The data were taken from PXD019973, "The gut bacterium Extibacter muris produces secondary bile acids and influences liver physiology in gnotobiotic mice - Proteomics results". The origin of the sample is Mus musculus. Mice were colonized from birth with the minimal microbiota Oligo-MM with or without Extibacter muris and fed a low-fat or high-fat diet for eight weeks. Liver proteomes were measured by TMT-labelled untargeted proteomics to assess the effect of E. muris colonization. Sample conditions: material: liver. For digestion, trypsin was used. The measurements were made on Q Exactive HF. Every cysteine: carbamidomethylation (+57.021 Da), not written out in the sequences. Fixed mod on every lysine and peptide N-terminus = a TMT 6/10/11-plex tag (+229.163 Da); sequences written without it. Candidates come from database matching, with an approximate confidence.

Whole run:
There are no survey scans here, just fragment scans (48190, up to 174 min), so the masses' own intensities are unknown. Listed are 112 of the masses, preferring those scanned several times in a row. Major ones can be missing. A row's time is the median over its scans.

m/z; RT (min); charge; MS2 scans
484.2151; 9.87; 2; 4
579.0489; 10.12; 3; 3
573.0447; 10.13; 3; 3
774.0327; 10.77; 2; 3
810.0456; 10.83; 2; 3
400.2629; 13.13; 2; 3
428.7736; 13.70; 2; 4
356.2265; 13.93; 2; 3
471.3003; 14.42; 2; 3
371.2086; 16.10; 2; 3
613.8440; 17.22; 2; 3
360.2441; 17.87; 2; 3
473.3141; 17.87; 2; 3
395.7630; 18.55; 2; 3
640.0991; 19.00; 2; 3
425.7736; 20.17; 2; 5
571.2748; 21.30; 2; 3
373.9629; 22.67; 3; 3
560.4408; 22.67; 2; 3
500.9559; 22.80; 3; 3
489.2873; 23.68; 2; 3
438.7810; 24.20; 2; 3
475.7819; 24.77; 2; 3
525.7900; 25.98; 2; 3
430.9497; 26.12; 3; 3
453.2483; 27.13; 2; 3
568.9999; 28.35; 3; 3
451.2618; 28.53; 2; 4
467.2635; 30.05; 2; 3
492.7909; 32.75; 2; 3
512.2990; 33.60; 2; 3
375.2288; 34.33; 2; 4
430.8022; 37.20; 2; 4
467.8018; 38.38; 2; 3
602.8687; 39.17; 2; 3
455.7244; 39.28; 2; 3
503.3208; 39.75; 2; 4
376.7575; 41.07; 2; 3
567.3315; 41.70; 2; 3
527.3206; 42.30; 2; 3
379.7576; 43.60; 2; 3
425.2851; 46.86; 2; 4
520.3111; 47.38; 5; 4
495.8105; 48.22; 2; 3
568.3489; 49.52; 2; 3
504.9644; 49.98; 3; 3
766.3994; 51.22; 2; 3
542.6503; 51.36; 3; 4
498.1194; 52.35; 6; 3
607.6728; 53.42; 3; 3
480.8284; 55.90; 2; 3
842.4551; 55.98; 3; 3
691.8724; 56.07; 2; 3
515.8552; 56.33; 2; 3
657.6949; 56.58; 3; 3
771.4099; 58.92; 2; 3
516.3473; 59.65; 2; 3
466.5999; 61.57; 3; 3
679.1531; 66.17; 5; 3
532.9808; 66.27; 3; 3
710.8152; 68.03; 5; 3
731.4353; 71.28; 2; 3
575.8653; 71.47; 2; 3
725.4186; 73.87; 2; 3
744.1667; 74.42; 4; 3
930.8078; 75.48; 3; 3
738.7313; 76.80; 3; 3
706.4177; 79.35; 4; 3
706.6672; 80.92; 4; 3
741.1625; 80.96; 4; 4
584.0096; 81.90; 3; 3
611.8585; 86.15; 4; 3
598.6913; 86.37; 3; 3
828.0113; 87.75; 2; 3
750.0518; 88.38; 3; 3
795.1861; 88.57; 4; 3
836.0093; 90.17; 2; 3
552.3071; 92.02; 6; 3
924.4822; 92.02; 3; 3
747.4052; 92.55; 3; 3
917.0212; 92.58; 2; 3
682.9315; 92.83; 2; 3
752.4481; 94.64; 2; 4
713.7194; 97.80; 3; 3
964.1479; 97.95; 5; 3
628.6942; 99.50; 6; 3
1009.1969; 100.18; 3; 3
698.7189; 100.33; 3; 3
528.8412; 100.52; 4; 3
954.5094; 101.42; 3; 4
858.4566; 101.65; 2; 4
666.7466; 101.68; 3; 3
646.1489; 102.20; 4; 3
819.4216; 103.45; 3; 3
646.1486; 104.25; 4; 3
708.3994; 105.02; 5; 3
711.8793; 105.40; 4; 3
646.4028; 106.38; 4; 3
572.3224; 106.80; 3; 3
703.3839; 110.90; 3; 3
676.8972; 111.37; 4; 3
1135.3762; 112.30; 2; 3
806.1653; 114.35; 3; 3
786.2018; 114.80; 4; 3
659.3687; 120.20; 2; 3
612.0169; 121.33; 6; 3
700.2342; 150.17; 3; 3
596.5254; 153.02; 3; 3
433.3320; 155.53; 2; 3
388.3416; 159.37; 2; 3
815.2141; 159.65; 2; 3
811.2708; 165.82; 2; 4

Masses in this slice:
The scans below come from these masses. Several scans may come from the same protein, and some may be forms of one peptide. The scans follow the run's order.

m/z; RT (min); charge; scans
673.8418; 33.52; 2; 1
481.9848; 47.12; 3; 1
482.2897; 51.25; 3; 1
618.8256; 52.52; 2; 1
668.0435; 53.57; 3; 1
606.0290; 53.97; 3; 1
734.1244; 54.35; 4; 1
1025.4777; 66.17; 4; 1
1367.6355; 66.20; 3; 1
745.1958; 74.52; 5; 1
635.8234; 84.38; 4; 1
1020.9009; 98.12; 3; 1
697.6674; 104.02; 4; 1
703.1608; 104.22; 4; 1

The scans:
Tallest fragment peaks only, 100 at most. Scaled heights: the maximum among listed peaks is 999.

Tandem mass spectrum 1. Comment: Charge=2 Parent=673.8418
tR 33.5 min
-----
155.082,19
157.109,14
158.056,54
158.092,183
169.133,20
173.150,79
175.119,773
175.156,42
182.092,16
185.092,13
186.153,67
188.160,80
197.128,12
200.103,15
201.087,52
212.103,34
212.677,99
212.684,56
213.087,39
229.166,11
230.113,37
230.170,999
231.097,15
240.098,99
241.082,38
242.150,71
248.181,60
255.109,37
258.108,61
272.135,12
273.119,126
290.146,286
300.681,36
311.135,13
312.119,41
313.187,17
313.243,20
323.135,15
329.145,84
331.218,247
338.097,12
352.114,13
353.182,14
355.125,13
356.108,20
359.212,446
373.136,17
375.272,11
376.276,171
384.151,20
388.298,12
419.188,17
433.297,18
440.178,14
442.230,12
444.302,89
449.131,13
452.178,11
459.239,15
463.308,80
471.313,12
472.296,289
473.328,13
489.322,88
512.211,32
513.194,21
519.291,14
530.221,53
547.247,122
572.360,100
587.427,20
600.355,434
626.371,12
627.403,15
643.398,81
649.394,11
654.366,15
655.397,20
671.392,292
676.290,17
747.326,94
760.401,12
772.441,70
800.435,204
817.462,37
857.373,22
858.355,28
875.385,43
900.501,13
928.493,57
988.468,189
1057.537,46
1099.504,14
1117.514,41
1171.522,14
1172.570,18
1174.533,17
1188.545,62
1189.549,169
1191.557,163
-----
Ranking:
#1 ELQAEQEDR [99%]
Protein: Vigilin (Hdlbp, Q8VDJ3)
Peak assignments: 230.17: cleaved tag, 175.12: y(1), 359.21: b(1), 600.36: b(3), 671.39: b(4), 472.30: b(2), 290.15: y(2), 331.22: a(1), 800.44: b(5), 988.47: y(8), 158.09: y(1)-NH3, 273.12: y(2)-NH3, 547.25: y(4), 572.36: a(3), 240.10: EQ-H2O internal, 747.33: y(6), 444.30: a(2), 329.15: QAE internal, 643.40: a(4), 242.15: LQ internal, 772.44: a(5), 258.11: EQ internal, 928.49: b(6), 530.22: y(4)-NH3, 201.09: AE internal, 1057.54: b(7), 875.39: y(7), 230.11: EQ-CO internal, 858.36: y(7)-NH3, 857.37: y(7)-H2O, 1172.57: b(8), 419.19: y(3), 373.14: QED internal, 676.29: y(5), 313.19: LQA internal, 200.10: QA internal, 654.37: b(4)-NH3, 157.11: y(1)-H2O, 355.13: QED-H2O internal, 311.14: QAE-H2O internal, 900.50: a(6), 442.23: LQAE internal, 272.14: y(2)-H2O

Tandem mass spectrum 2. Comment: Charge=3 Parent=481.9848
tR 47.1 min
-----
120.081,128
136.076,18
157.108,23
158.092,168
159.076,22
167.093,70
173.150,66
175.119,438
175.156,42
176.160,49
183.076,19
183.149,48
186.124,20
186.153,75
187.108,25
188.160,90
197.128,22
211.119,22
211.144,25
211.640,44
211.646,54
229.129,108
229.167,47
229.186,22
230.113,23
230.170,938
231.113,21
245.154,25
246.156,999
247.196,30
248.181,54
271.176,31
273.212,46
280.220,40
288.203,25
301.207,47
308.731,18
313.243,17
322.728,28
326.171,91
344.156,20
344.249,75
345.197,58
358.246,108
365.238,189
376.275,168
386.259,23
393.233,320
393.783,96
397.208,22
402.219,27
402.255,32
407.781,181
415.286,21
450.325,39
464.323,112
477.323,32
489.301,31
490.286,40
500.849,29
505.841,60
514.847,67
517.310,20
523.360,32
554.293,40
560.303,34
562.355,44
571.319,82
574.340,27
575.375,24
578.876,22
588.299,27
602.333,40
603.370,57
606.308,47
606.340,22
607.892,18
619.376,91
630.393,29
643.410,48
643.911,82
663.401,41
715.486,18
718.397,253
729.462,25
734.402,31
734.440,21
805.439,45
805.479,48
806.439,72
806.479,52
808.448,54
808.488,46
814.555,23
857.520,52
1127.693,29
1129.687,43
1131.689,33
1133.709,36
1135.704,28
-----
Ranking:
#1 KGAVITQIR [99%]
Protein: Vigilin (Hdlbp, Q8VDJ3)
Peak assignments: 230.17: cleaved tag, 175.12: y(1), 365.24: y(6)++, 407.78: b(4)++, 158.09: y(1)-NH3, 464.32: b(5)++, 358.25: b(3)++, 514.85: b(6)++, 505.84: b(6)-H2O++, 857.52: y(8), 271.18: y(2)-NH3, 630.39: y(5), 322.73: b(2)++, 288.20: y(2), 729.46: y(6), 157.11: y(1)-H2O, 814.56: b(4), 578.88: b(7)++, 517.31: y(4), 715.49: b(3)

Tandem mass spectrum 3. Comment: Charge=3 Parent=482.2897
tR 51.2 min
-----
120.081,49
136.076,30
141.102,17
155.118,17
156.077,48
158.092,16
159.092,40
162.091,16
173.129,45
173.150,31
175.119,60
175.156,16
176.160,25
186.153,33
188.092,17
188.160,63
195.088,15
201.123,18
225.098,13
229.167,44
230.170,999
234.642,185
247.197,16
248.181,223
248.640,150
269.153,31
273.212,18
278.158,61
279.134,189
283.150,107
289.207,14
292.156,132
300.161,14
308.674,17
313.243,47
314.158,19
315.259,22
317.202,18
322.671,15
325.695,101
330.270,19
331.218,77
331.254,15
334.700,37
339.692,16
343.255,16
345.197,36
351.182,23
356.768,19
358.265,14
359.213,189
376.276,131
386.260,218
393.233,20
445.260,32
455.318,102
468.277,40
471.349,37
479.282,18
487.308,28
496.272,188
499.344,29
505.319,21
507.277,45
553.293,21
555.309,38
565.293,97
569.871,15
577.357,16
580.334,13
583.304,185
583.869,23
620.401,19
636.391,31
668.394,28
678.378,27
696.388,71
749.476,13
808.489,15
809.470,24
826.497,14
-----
Ranking:
#1 EHSLIKPY [98%]
Protein: Vesicular integral-membrane protein VIP36 (Lman2, Q9DBH5)
Peak assignments: 230.17: cleaved tag, 279.13: y(2), 359.21: b(1), 496.27: b(2), 583.30: b(3), 248.64: b(2)++, 292.16: b(3)++, 283.15: b(3)-H2O++, 565.29: b(3)-H2O, 331.22: a(1), 696.39: b(4), 468.28: a(2), 555.31: a(3), 636.39: y(3), 136.08: imm. Y, 668.39: a(4), 678.38: b(4)-H2O, 809.47: b(5), 583.87: b(6)++, 317.20: y(6)+++, 339.69: b(4)-H2O++, 749.48: y(4)

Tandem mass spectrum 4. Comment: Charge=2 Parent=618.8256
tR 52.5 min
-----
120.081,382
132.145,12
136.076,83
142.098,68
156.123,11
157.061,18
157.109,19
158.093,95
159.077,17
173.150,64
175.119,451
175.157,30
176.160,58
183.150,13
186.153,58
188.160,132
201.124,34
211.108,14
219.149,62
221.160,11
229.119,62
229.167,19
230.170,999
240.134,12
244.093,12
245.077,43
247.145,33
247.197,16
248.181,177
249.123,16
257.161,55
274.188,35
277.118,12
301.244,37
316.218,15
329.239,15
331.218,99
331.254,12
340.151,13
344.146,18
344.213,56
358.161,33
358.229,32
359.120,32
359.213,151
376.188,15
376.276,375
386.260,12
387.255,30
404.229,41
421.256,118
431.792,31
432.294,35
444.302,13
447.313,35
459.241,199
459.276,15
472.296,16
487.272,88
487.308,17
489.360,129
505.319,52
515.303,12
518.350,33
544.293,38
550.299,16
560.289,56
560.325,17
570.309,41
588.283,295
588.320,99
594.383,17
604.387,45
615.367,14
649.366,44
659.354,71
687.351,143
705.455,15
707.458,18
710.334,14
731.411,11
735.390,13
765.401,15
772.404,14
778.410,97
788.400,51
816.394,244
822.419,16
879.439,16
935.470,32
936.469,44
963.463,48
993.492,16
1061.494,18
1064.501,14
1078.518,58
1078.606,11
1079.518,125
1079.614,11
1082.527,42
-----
Ranking:
#1 NDEVEFVR [99%]
Protein: Uricase (Uox, P25688)
Peak assignments: 230.17: cleaved tag, 175.12: y(1), 120.08: imm. F, 588.28: b(3), 816.39: b(5), 459.24: b(2), 687.35: b(4), 421.26: y(3), 778.41: y(6), 158.09: y(1)-NH3, 659.35: a(4), 560.29: a(3), 344.21: b(1), 257.16: y(2)-NH3, 788.40: a(5), 963.46: b(6), 649.37: y(5), 404.23: y(3)-NH3, 274.19: y(2), 358.16: EVE internal, 935.47: a(6), 157.11: y(1)-H2O, 344.15: DEV internal, 550.30: y(4), 316.22: a(1), 376.19: VEF internal, 340.15: EVE-H2O internal

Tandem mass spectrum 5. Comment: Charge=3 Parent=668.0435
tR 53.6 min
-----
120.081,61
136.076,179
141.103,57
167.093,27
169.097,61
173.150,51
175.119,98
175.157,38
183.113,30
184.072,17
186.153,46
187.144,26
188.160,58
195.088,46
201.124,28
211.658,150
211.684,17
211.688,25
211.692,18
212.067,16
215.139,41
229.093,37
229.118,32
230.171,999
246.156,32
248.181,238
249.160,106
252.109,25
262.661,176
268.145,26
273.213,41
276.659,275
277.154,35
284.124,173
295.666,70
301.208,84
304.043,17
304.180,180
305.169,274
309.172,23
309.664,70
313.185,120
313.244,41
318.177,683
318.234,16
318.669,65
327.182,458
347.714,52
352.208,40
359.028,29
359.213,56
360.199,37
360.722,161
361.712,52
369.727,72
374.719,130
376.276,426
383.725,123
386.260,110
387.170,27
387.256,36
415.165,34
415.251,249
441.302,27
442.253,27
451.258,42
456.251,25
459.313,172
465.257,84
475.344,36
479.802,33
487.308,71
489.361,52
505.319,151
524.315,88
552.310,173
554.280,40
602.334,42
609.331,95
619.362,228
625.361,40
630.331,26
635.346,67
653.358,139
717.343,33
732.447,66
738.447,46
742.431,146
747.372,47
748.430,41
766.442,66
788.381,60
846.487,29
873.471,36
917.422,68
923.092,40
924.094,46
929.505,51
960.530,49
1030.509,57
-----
Ranking:
#1 ANHTIYINNLNEK [99%]
Protein: U1 small nuclear ribonucleoprotein A (Snrpa, Q62189)
Peak assignments: 230.17: cleaved tag, 318.18: b(4)-H2O++, 327.18: b(4)++, 376.28: y(1), 276.66: b(3)++, 415.25: b(2), 619.36: y(3), 136.08: imm. Y, 552.31: b(3), 505.32: y(2), 653.36: b(4), 374.72: b(5)-H2O++, 383.73: b(5)++, 249.16: IY-CO internal, 524.32: a(3), 465.26: b(6)++, 301.21: b(1), 487.31: y(2)-H2O, 635.35: b(4)-H2O, 732.45: y(4), 766.44: b(5), 318.67: b(4)-NH3++, 929.51: b(6), 960.53: y(6), 738.45: a(5), 602.33: y(3)-NH3, 215.14: TI internal, 273.21: a(1), 748.43: b(5)-H2O, 625.36: a(4), 229.09: NN internal, 387.26: a(2), 277.15: IY internal, 846.49: y(5), 187.14: TI-CO internal, 268.15: b(3)-NH3++, 456.25: b(6)-H2O++, 252.11: NH internal

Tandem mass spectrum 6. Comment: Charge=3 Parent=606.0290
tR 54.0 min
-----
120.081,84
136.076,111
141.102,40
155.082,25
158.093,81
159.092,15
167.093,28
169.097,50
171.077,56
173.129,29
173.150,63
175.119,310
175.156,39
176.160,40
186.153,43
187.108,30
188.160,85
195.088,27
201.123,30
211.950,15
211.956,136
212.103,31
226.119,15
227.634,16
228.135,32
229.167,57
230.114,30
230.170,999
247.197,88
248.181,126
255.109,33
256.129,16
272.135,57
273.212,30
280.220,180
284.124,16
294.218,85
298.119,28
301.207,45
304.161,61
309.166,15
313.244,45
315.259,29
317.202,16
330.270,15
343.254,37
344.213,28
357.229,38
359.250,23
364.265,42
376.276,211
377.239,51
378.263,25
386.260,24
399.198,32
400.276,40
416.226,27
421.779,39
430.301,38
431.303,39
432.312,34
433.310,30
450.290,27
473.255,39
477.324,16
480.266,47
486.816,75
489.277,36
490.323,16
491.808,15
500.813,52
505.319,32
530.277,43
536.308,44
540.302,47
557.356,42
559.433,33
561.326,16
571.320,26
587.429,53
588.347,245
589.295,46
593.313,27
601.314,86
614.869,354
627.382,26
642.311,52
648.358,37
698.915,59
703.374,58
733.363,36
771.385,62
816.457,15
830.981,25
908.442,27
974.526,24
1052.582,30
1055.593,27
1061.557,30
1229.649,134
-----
Ranking:
#1 KPASGTLDVSLNR [99%]
Protein: COP9 signalosome complex subunit 8 (Cops8, Q8VBV7)
Peak assignments: 230.17: cleaved tag, 614.87: b(8)++, 175.12: y(1), 588.35: y(5), 1229.65: y(12), 294.22: b(1)++, 158.09: y(1)-NH3, 698.92: b(10)-H2O++, 703.37: y(6), 272.14: y(2)-NH3, 587.43: b(1), 500.81: b(6)++, 557.36: b(7)++, 421.78: b(4)++, 489.28: y(4), 559.43: a(1), 1061.56: y(10), 450.29: b(5)++, 571.32: y(5)-NH3, 378.26: b(3)++, 974.53: y(9), 256.13: PAS internal, 816.46: y(7), 491.81: b(6)-H2O++

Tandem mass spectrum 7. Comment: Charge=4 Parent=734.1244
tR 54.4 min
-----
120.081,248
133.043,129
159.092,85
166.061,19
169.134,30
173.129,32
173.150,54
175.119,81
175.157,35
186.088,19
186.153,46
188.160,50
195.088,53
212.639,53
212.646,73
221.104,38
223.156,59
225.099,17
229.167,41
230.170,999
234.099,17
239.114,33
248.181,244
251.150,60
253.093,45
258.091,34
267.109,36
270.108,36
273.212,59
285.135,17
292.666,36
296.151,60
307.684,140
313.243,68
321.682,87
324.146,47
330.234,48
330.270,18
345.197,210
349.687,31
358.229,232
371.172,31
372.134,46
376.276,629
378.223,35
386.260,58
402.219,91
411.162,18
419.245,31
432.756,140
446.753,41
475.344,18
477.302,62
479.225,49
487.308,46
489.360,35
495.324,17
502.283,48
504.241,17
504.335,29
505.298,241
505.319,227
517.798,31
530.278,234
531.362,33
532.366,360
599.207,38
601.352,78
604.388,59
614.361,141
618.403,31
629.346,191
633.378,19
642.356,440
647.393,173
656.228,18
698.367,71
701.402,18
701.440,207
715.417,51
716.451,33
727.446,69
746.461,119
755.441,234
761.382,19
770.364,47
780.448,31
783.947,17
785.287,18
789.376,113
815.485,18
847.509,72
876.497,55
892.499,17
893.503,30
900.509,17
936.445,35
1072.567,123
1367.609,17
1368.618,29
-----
Ranking:
#1 N(deam)GQVCFSTQDHKPCNPVEK [99%]
Protein: Protein phosphatase 1B (Ppm1b, P36993)
Peak assignments: 230.17: cleaved tag, 376.28: y(1), 120.08: imm. F, 530.28: b(3), 505.32: y(2), 345.20: b(1), 701.44: y(4), 629.35: b(4), 133.04: imm. C(cam), 1072.57: y(7), 789.38: b(5), 402.22: b(2), 601.35: a(4), 604.39: y(3), 715.42: y(8)++, 502.28: a(3), 487.31: y(2)-H2O, 372.13: PCN internal, 936.45: b(6), 761.38: a(5), 815.49: y(5), 1367.61: b(10), 783.95: y(9)++

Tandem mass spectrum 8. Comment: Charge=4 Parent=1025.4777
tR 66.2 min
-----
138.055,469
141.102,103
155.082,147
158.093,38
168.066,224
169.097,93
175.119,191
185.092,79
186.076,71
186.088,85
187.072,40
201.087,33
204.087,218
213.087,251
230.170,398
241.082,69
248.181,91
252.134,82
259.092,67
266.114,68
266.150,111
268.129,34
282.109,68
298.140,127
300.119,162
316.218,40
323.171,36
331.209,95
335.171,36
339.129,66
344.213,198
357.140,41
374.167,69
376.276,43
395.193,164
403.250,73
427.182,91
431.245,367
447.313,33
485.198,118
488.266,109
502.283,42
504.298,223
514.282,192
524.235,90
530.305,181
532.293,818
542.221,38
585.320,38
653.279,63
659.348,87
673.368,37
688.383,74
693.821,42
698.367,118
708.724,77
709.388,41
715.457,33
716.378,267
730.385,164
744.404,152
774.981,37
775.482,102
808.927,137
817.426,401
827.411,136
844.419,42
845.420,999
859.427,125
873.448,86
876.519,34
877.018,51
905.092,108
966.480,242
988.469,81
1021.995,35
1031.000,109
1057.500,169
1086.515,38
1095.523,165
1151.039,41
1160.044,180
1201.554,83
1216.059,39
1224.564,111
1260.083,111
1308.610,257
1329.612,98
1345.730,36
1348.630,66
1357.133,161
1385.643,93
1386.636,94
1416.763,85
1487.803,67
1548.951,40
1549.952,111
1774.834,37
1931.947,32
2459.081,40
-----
Ranking:
#1 NSTPSEPDSGQGPPAEEEEGEEEAAKEEAEAQGVR [99%]
Protein: Hepatoma-derived growth factor (Hdgf, P51859)
Peak assignments: 845.42: b(6), 532.29: b(3), 817.43: a(6), 230.17: cleaved tag, 431.25: b(2), 716.38: b(5), 1308.61: y(22)++, 213.09: PD internal, 966.48: y(16)++, 504.30: a(3), 344.21: b(1), 514.28: b(3)-H2O, 175.12: y(1), 530.31: y(5), 1160.04: y(19)++, 1057.50: b(8), 1095.52: y(18)++, 395.19: PPAE internal, 730.39: y(7), 300.12: PDS internal, 1357.13: y(23)++, 744.40: y(12)++, 155.08: GP internal, 808.93: y(13)++, 827.41: b(6)-H2O, 298.14: PAE internal, 859.43: y(8), 485.20: PDSGQ internal, 698.37: b(5)-H2O, 1224.56: y(20)++, 1260.08: y(21)++, 266.15: PPA internal, 1031.00: y(17)++, 905.09: y(23)+++, 141.10: PA-CO internal, 1329.61: b(11), 331.21: y(3), 1386.64: b(12), 169.10: PA internal, 1385.64: y(24)++, 427.18: PAEE internal, 524.24: PPAEE internal, 659.35: y(6), 873.45: y(14)++, 1416.76: y(11), 186.09: GQ internal, 1201.55: b(10), 252.13: GPP internal, 988.47: y(9), 185.09: PS internal, 688.38: a(5), 403.25: a(2), 241.08: EE-H2O internal, 282.11: PDS-H2O internal, 1487.80: y(12), 259.09: EE internal, 1348.63: y(23)-NH3++, 653.28: PPAEEE internal, 1151.04: y(19)-H2O++, 357.14: PDSG internal, 187.07: EG internal, 316.22: a(1), 1216.06: y(20)-NH3++, 542.22: PDSGQG internal, 158.09: y(1)-NH3, 1086.52: y(18)-H2O++, 673.37: y(10)++, 323.17: GPPA internal, 1345.73: y(10), 1022.00: y(17)-H2O++, 201.09: AE internal, 1931.95: y(16)

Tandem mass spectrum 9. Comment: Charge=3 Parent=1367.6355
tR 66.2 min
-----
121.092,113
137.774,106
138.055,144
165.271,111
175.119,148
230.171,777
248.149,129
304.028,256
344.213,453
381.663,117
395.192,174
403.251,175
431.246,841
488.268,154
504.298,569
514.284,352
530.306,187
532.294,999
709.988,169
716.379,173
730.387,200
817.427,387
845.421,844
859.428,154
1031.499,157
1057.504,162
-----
Ranking:
#1 NSTPSEPDSGQGPPAEEEEGEEEAAKEEAEAQGVR isolated at M+2 [85%]
Protein: Hepatoma-derived growth factor (Hdgf, P51859)
Peak assignments: 532.29: b(3), 845.42: b(6), 431.25: b(2), 230.17: cleaved tag, 504.30: a(3), 344.21: b(1), 817.43: a(6), 514.28: b(3)-H2O, 730.39: y(7), 530.31: y(5), 403.25: a(2), 395.19: PPAE internal, 716.38: b(5), 1057.50: b(8), 859.43: y(8), 175.12: y(1)

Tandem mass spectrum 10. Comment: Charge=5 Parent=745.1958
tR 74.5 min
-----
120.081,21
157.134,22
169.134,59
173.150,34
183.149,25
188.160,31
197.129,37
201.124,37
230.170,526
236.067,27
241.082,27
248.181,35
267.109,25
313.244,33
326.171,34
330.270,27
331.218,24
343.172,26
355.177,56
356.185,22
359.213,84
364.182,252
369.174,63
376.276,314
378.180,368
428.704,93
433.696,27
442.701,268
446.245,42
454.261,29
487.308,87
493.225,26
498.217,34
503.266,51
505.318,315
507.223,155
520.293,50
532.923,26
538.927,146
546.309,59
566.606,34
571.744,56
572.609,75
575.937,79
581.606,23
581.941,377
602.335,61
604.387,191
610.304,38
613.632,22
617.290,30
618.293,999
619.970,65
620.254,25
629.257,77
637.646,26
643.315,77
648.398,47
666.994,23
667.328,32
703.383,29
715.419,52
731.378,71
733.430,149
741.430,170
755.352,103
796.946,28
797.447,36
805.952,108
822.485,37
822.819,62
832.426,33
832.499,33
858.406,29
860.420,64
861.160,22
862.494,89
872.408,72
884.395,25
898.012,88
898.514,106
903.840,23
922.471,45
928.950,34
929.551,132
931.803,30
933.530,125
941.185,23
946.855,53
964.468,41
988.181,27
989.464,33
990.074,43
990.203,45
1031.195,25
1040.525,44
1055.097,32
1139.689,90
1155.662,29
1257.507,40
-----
Ranking:
#1 ESGDHEEEDKEIAALEGERPLPVEVEK [99%]
Protein: Hepatoma-derived growth factor (Hdgf, P51859)
Peak assignments: 618.29: b(4), 230.17: cleaved tag, 581.94: b(11)+++, 378.18: b(5)++, 505.32: y(2), 376.28: y(1), 442.70: b(6)++, 604.39: y(3), 741.43: y(11)++, 507.22: b(7)++, 733.43: y(4), 538.93: b(10)+++, 929.55: y(6), 933.53: y(15)++, 805.95: y(12)++, 898.51: y(14)++ isotope, 755.35: b(5), 1139.69: y(8), 862.49: y(13)++, 898.01: y(14)++, 487.31: y(2)-H2O, 359.21: b(1), 643.32: b(13)+++, 629.26: b(9)++, 872.41: b(11)++, 731.38: EEDK internal, 369.17: b(5)-H2O++, 822.82: y(18)+++ isotope, 602.34: EDK internal, 169.13: PV-CO internal, 571.74: b(8)++, 946.86: y(21)+++, 715.42: y(4)-H2O, 503.27: b(3), 648.40: y(9)++, 990.07: y(16)++, 446.25: b(2), 964.47: b(13)++, 1257.51: b(9), 197.13: PV internal, 822.49: y(18)+++, 797.45: y(12)-H2O++ isotope, 928.95: b(12)++, 326.17: PVE internal, 498.22: b(7)-H2O++, 832.50: y(5), 667.33: b(14)+++ isotope, 931.80: b(21)+++, 796.95: y(12)-H2O++, 433.70: b(6)-H2O++, 343.17: GER internal, 620.25: b(9)-H2O++, 884.40: b(6), 267.11: HE internal, 331.22: a(1), 666.99: b(14)+++, 903.84: y(20)+++

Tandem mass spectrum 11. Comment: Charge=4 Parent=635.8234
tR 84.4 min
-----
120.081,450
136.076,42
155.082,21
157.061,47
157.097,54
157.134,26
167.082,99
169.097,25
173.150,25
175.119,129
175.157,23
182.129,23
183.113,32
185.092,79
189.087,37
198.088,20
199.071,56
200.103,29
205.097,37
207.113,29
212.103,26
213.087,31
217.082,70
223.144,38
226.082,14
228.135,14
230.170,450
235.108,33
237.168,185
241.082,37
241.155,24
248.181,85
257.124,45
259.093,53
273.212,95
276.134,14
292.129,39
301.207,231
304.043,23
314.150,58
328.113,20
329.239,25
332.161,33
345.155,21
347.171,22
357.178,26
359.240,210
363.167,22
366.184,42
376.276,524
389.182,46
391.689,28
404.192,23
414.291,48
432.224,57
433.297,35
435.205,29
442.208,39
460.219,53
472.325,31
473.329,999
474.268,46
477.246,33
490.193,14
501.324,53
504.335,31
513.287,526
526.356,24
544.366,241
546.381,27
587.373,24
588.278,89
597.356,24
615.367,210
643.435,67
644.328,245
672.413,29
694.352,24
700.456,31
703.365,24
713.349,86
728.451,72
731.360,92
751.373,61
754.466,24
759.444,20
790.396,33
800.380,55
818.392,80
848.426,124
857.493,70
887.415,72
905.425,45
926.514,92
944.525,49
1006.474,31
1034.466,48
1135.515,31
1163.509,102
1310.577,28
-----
Ranking:
#1 APDMSSSEEFPSFGAQVAPK [99%]
Protein: Vigilin (Hdlbp, Q8VDJ3)
Peak assignments: 473.33: y(2), 513.29: b(3), 376.28: y(1), 120.08: imm. F, 230.17: cleaved tag, 644.33: b(4), 544.37: y(3), 301.21: b(1), 237.17: y(2)++, 1163.51: b(9), 167.08: PS-H2O internal, 273.21: a(1), 731.36: b(5), 588.28: PSFGAQ internal, 713.35: b(5)-H2O, 818.39: b(6), 185.09: PS internal, 887.42: b(7)-H2O, 217.08: SE internal, 643.44: y(4), 314.15: FPS-H2O internal, 199.07: SE-H2O internal, 800.38: b(6)-H2O, 157.10: PS-CO internal, 460.22: PSFGA internal, 259.09: EE internal, 1034.47: b(8), 389.18: PSFG internal, 257.12: GAQ internal, 905.43: b(7), 292.13: SFG internal, 189.09: SE-CO internal, 205.10: FG internal, 241.08: EE-H2O internal, 790.40: a(6), 235.11: SF internal, 332.16: FPS internal, 1135.52: a(9), 213.09: PD internal, 1006.47: a(8), 200.10: AQ internal, 207.11: SF-CO internal, 1310.58: b(10), 169.10: AP internal, 754.47: y(5)-NH3, 526.36: y(3)-H2O, 703.37: a(5), 404.19: FGAQ internal, 363.17: SFGA internal, 228.14: QV internal, 276.13: FGA internal

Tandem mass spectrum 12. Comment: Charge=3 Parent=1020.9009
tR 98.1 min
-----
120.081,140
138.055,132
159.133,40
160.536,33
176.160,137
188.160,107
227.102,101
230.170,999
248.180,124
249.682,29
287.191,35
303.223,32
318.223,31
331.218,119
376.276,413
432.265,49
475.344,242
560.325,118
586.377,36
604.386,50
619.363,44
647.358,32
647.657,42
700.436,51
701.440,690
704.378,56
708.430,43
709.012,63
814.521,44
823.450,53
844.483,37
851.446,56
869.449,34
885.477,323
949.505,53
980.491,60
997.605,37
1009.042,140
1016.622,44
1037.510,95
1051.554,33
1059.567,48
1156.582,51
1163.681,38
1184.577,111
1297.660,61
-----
Ranking:
#1 TTQSGFEGFLKDQFTTLPEVK [99%]
Protein: Uricase (Uox, P25688)
Peak assignments: 230.17: cleaved tag, 701.44: y(4), 376.28: y(1), 885.48: b(12)++, 475.34: y(2), 120.08: imm. F, 331.22: b(1), 560.33: b(3), 1184.58: b(9), 227.10: PE internal, 1037.51: b(8), 1297.66: b(10), 980.49: b(7), 851.45: b(6), 704.38: b(5), 823.45: a(6), 949.51: b(13)++, 1156.58: a(9), 604.39: y(3), 432.27: b(2), 1016.62: y(7), 814.52: y(5), 619.36: a(4), 1163.68: y(8), 586.38: y(3)-H2O, 647.36: b(4), 303.22: a(1)

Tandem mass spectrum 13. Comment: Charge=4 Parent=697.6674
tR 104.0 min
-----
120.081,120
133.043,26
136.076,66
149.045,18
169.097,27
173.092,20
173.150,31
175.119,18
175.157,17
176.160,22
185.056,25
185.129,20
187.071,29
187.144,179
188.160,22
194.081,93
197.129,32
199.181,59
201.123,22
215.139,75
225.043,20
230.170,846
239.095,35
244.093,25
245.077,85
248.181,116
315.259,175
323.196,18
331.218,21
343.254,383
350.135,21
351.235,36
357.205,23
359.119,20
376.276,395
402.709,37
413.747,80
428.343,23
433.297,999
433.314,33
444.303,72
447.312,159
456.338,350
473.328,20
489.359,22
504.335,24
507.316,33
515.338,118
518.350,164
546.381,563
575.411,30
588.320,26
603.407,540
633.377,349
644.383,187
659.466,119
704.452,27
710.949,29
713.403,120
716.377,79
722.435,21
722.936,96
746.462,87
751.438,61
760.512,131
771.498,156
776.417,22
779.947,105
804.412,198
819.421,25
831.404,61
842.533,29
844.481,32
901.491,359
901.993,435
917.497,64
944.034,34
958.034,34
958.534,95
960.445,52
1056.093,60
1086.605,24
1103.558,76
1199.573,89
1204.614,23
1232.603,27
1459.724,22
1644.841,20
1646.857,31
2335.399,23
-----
Ranking:
#1 IIFPAAEDKDQDLITIIGK [99%]
Protein: Vigilin (Hdlbp, Q8VDJ3)
Peak assignments: 433.30: y(2), 230.17: cleaved tag, 546.38: y(3), 603.41: b(3), 901.99: b(12)++ isotope, 376.28: y(1), 343.25: b(1), 901.49: b(12)++, 456.34: b(2), 187.14: IT-CO internal, 315.26: a(1), 771.50: b(5), 760.51: y(5), 120.08: imm. F, 659.47: y(4), 779.95: b(10)++, 245.08: ED internal, 716.38: DKDQ internal, 215.14: IT internal, 1056.09: b(15)-H2O++, 958.03: b(13)++, 197.13: IT-H2O internal, 575.41: a(3), 842.53: b(6), 169.10: PA internal, 588.32: DKD internal, 244.09: DQ internal, 1086.61: b(8), 428.34: a(2), 722.44: b(9)++, 359.12: DQD internal

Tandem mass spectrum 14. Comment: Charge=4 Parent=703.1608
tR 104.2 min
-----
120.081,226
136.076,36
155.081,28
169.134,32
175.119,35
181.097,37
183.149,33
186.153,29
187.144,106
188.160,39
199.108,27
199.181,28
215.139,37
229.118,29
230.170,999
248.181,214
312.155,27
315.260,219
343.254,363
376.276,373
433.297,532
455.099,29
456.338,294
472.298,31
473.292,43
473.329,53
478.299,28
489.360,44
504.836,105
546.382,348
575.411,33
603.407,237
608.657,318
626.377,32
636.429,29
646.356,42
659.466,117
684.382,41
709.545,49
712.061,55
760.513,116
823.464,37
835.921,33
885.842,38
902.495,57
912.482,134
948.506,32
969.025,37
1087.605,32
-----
Against scan 13, this peptide measures about 21.97 Da heavier. Shared peaks include scan 13's b(1), b(2), b(3), y(1), y(2), y(3), y(4) and y(5). Shifted by that mass, divided by the ion's charge: that scan's b(12)++ to 912.48, b(13)++ to 969.03.
Ranking:
#1 IIFPAAEDKDQDLITIIGK, carrying a sodium ion in place of a proton (+21.982 Da) at an undetermined site [90%]
Protein: Vigilin (Hdlbp, Q8VDJ3)
Peak assignments: 230.17: cleaved tag, 433.30: y(2), 376.28: y(1), 343.25: b(1), 546.38: y(3), 456.34: b(2), 603.41: b(3), 120.08: imm. F, 315.26: a(1), 912.48: b(12)++, 659.47: y(4), 760.51: y(5), 187.14: IT-CO internal, 473.29: DK internal, 215.14: IT internal, 969.03: b(13)++, 575.41: a(3), 626.38: y(9)++

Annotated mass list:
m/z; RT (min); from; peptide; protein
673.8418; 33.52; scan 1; ELQAEQEDR; Hdlbp
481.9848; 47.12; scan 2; KGAVITQIR; Hdlbp
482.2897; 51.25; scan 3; EHSLIKPY; Lman2
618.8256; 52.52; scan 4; NDEVEFVR; Uox
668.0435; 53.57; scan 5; ANHTIYINNLNEK; Snrpa
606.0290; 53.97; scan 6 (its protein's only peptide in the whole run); KPASGTLDVSLNR; Cops8 (rests on one peptide)
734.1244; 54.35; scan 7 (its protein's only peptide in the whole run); N(deam)GQVCFSTQDHKPCNPVEK; Ppm1b (rests on one peptide)
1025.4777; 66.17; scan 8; NSTPSEPDSGQGPPAEEEEGEEEAAKEEAEAQGVR; Hdgf
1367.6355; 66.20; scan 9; NSTPSEPDSGQGPPAEEEEGEEEAAKEEAEAQGVR isolated at M+2; Hdgf
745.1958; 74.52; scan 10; ESGDHEEEDKEIAALEGERPLPVEVEK; Hdgf
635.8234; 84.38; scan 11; APDMSSSEEFPSFGAQVAPK; Hdlbp
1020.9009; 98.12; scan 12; TTQSGFEGFLKDQFTTLPEVK; Uox
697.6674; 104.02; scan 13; IIFPAAEDKDQDLITIIGK; Hdlbp
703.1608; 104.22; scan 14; IIFPAAEDKDQDLITIIGK, carrying a sodium ion in place of a proton (+21.982 Da) at an undetermined site; Hdlbp

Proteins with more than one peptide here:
- Scans 1, 2, 11, 13 and 14: 4 peptides of Vigilin (Hdlbp, Q8VDJ3). These scans cover residues 761-779, 1040-1048, 1071-1079 and 1241-1260 of its 1268 residues.
- Scans 4 and 12: 2 peptides of Uricase (Uox, P25688). These scans cover residues 11-18 and 165-185 of its 303 residues.
- Scans 8, 9 and 10: 2 peptides of Hepatoma-derived growth factor (Hdgf, P51859). These scans cover residues 171-232 of its 237 residues.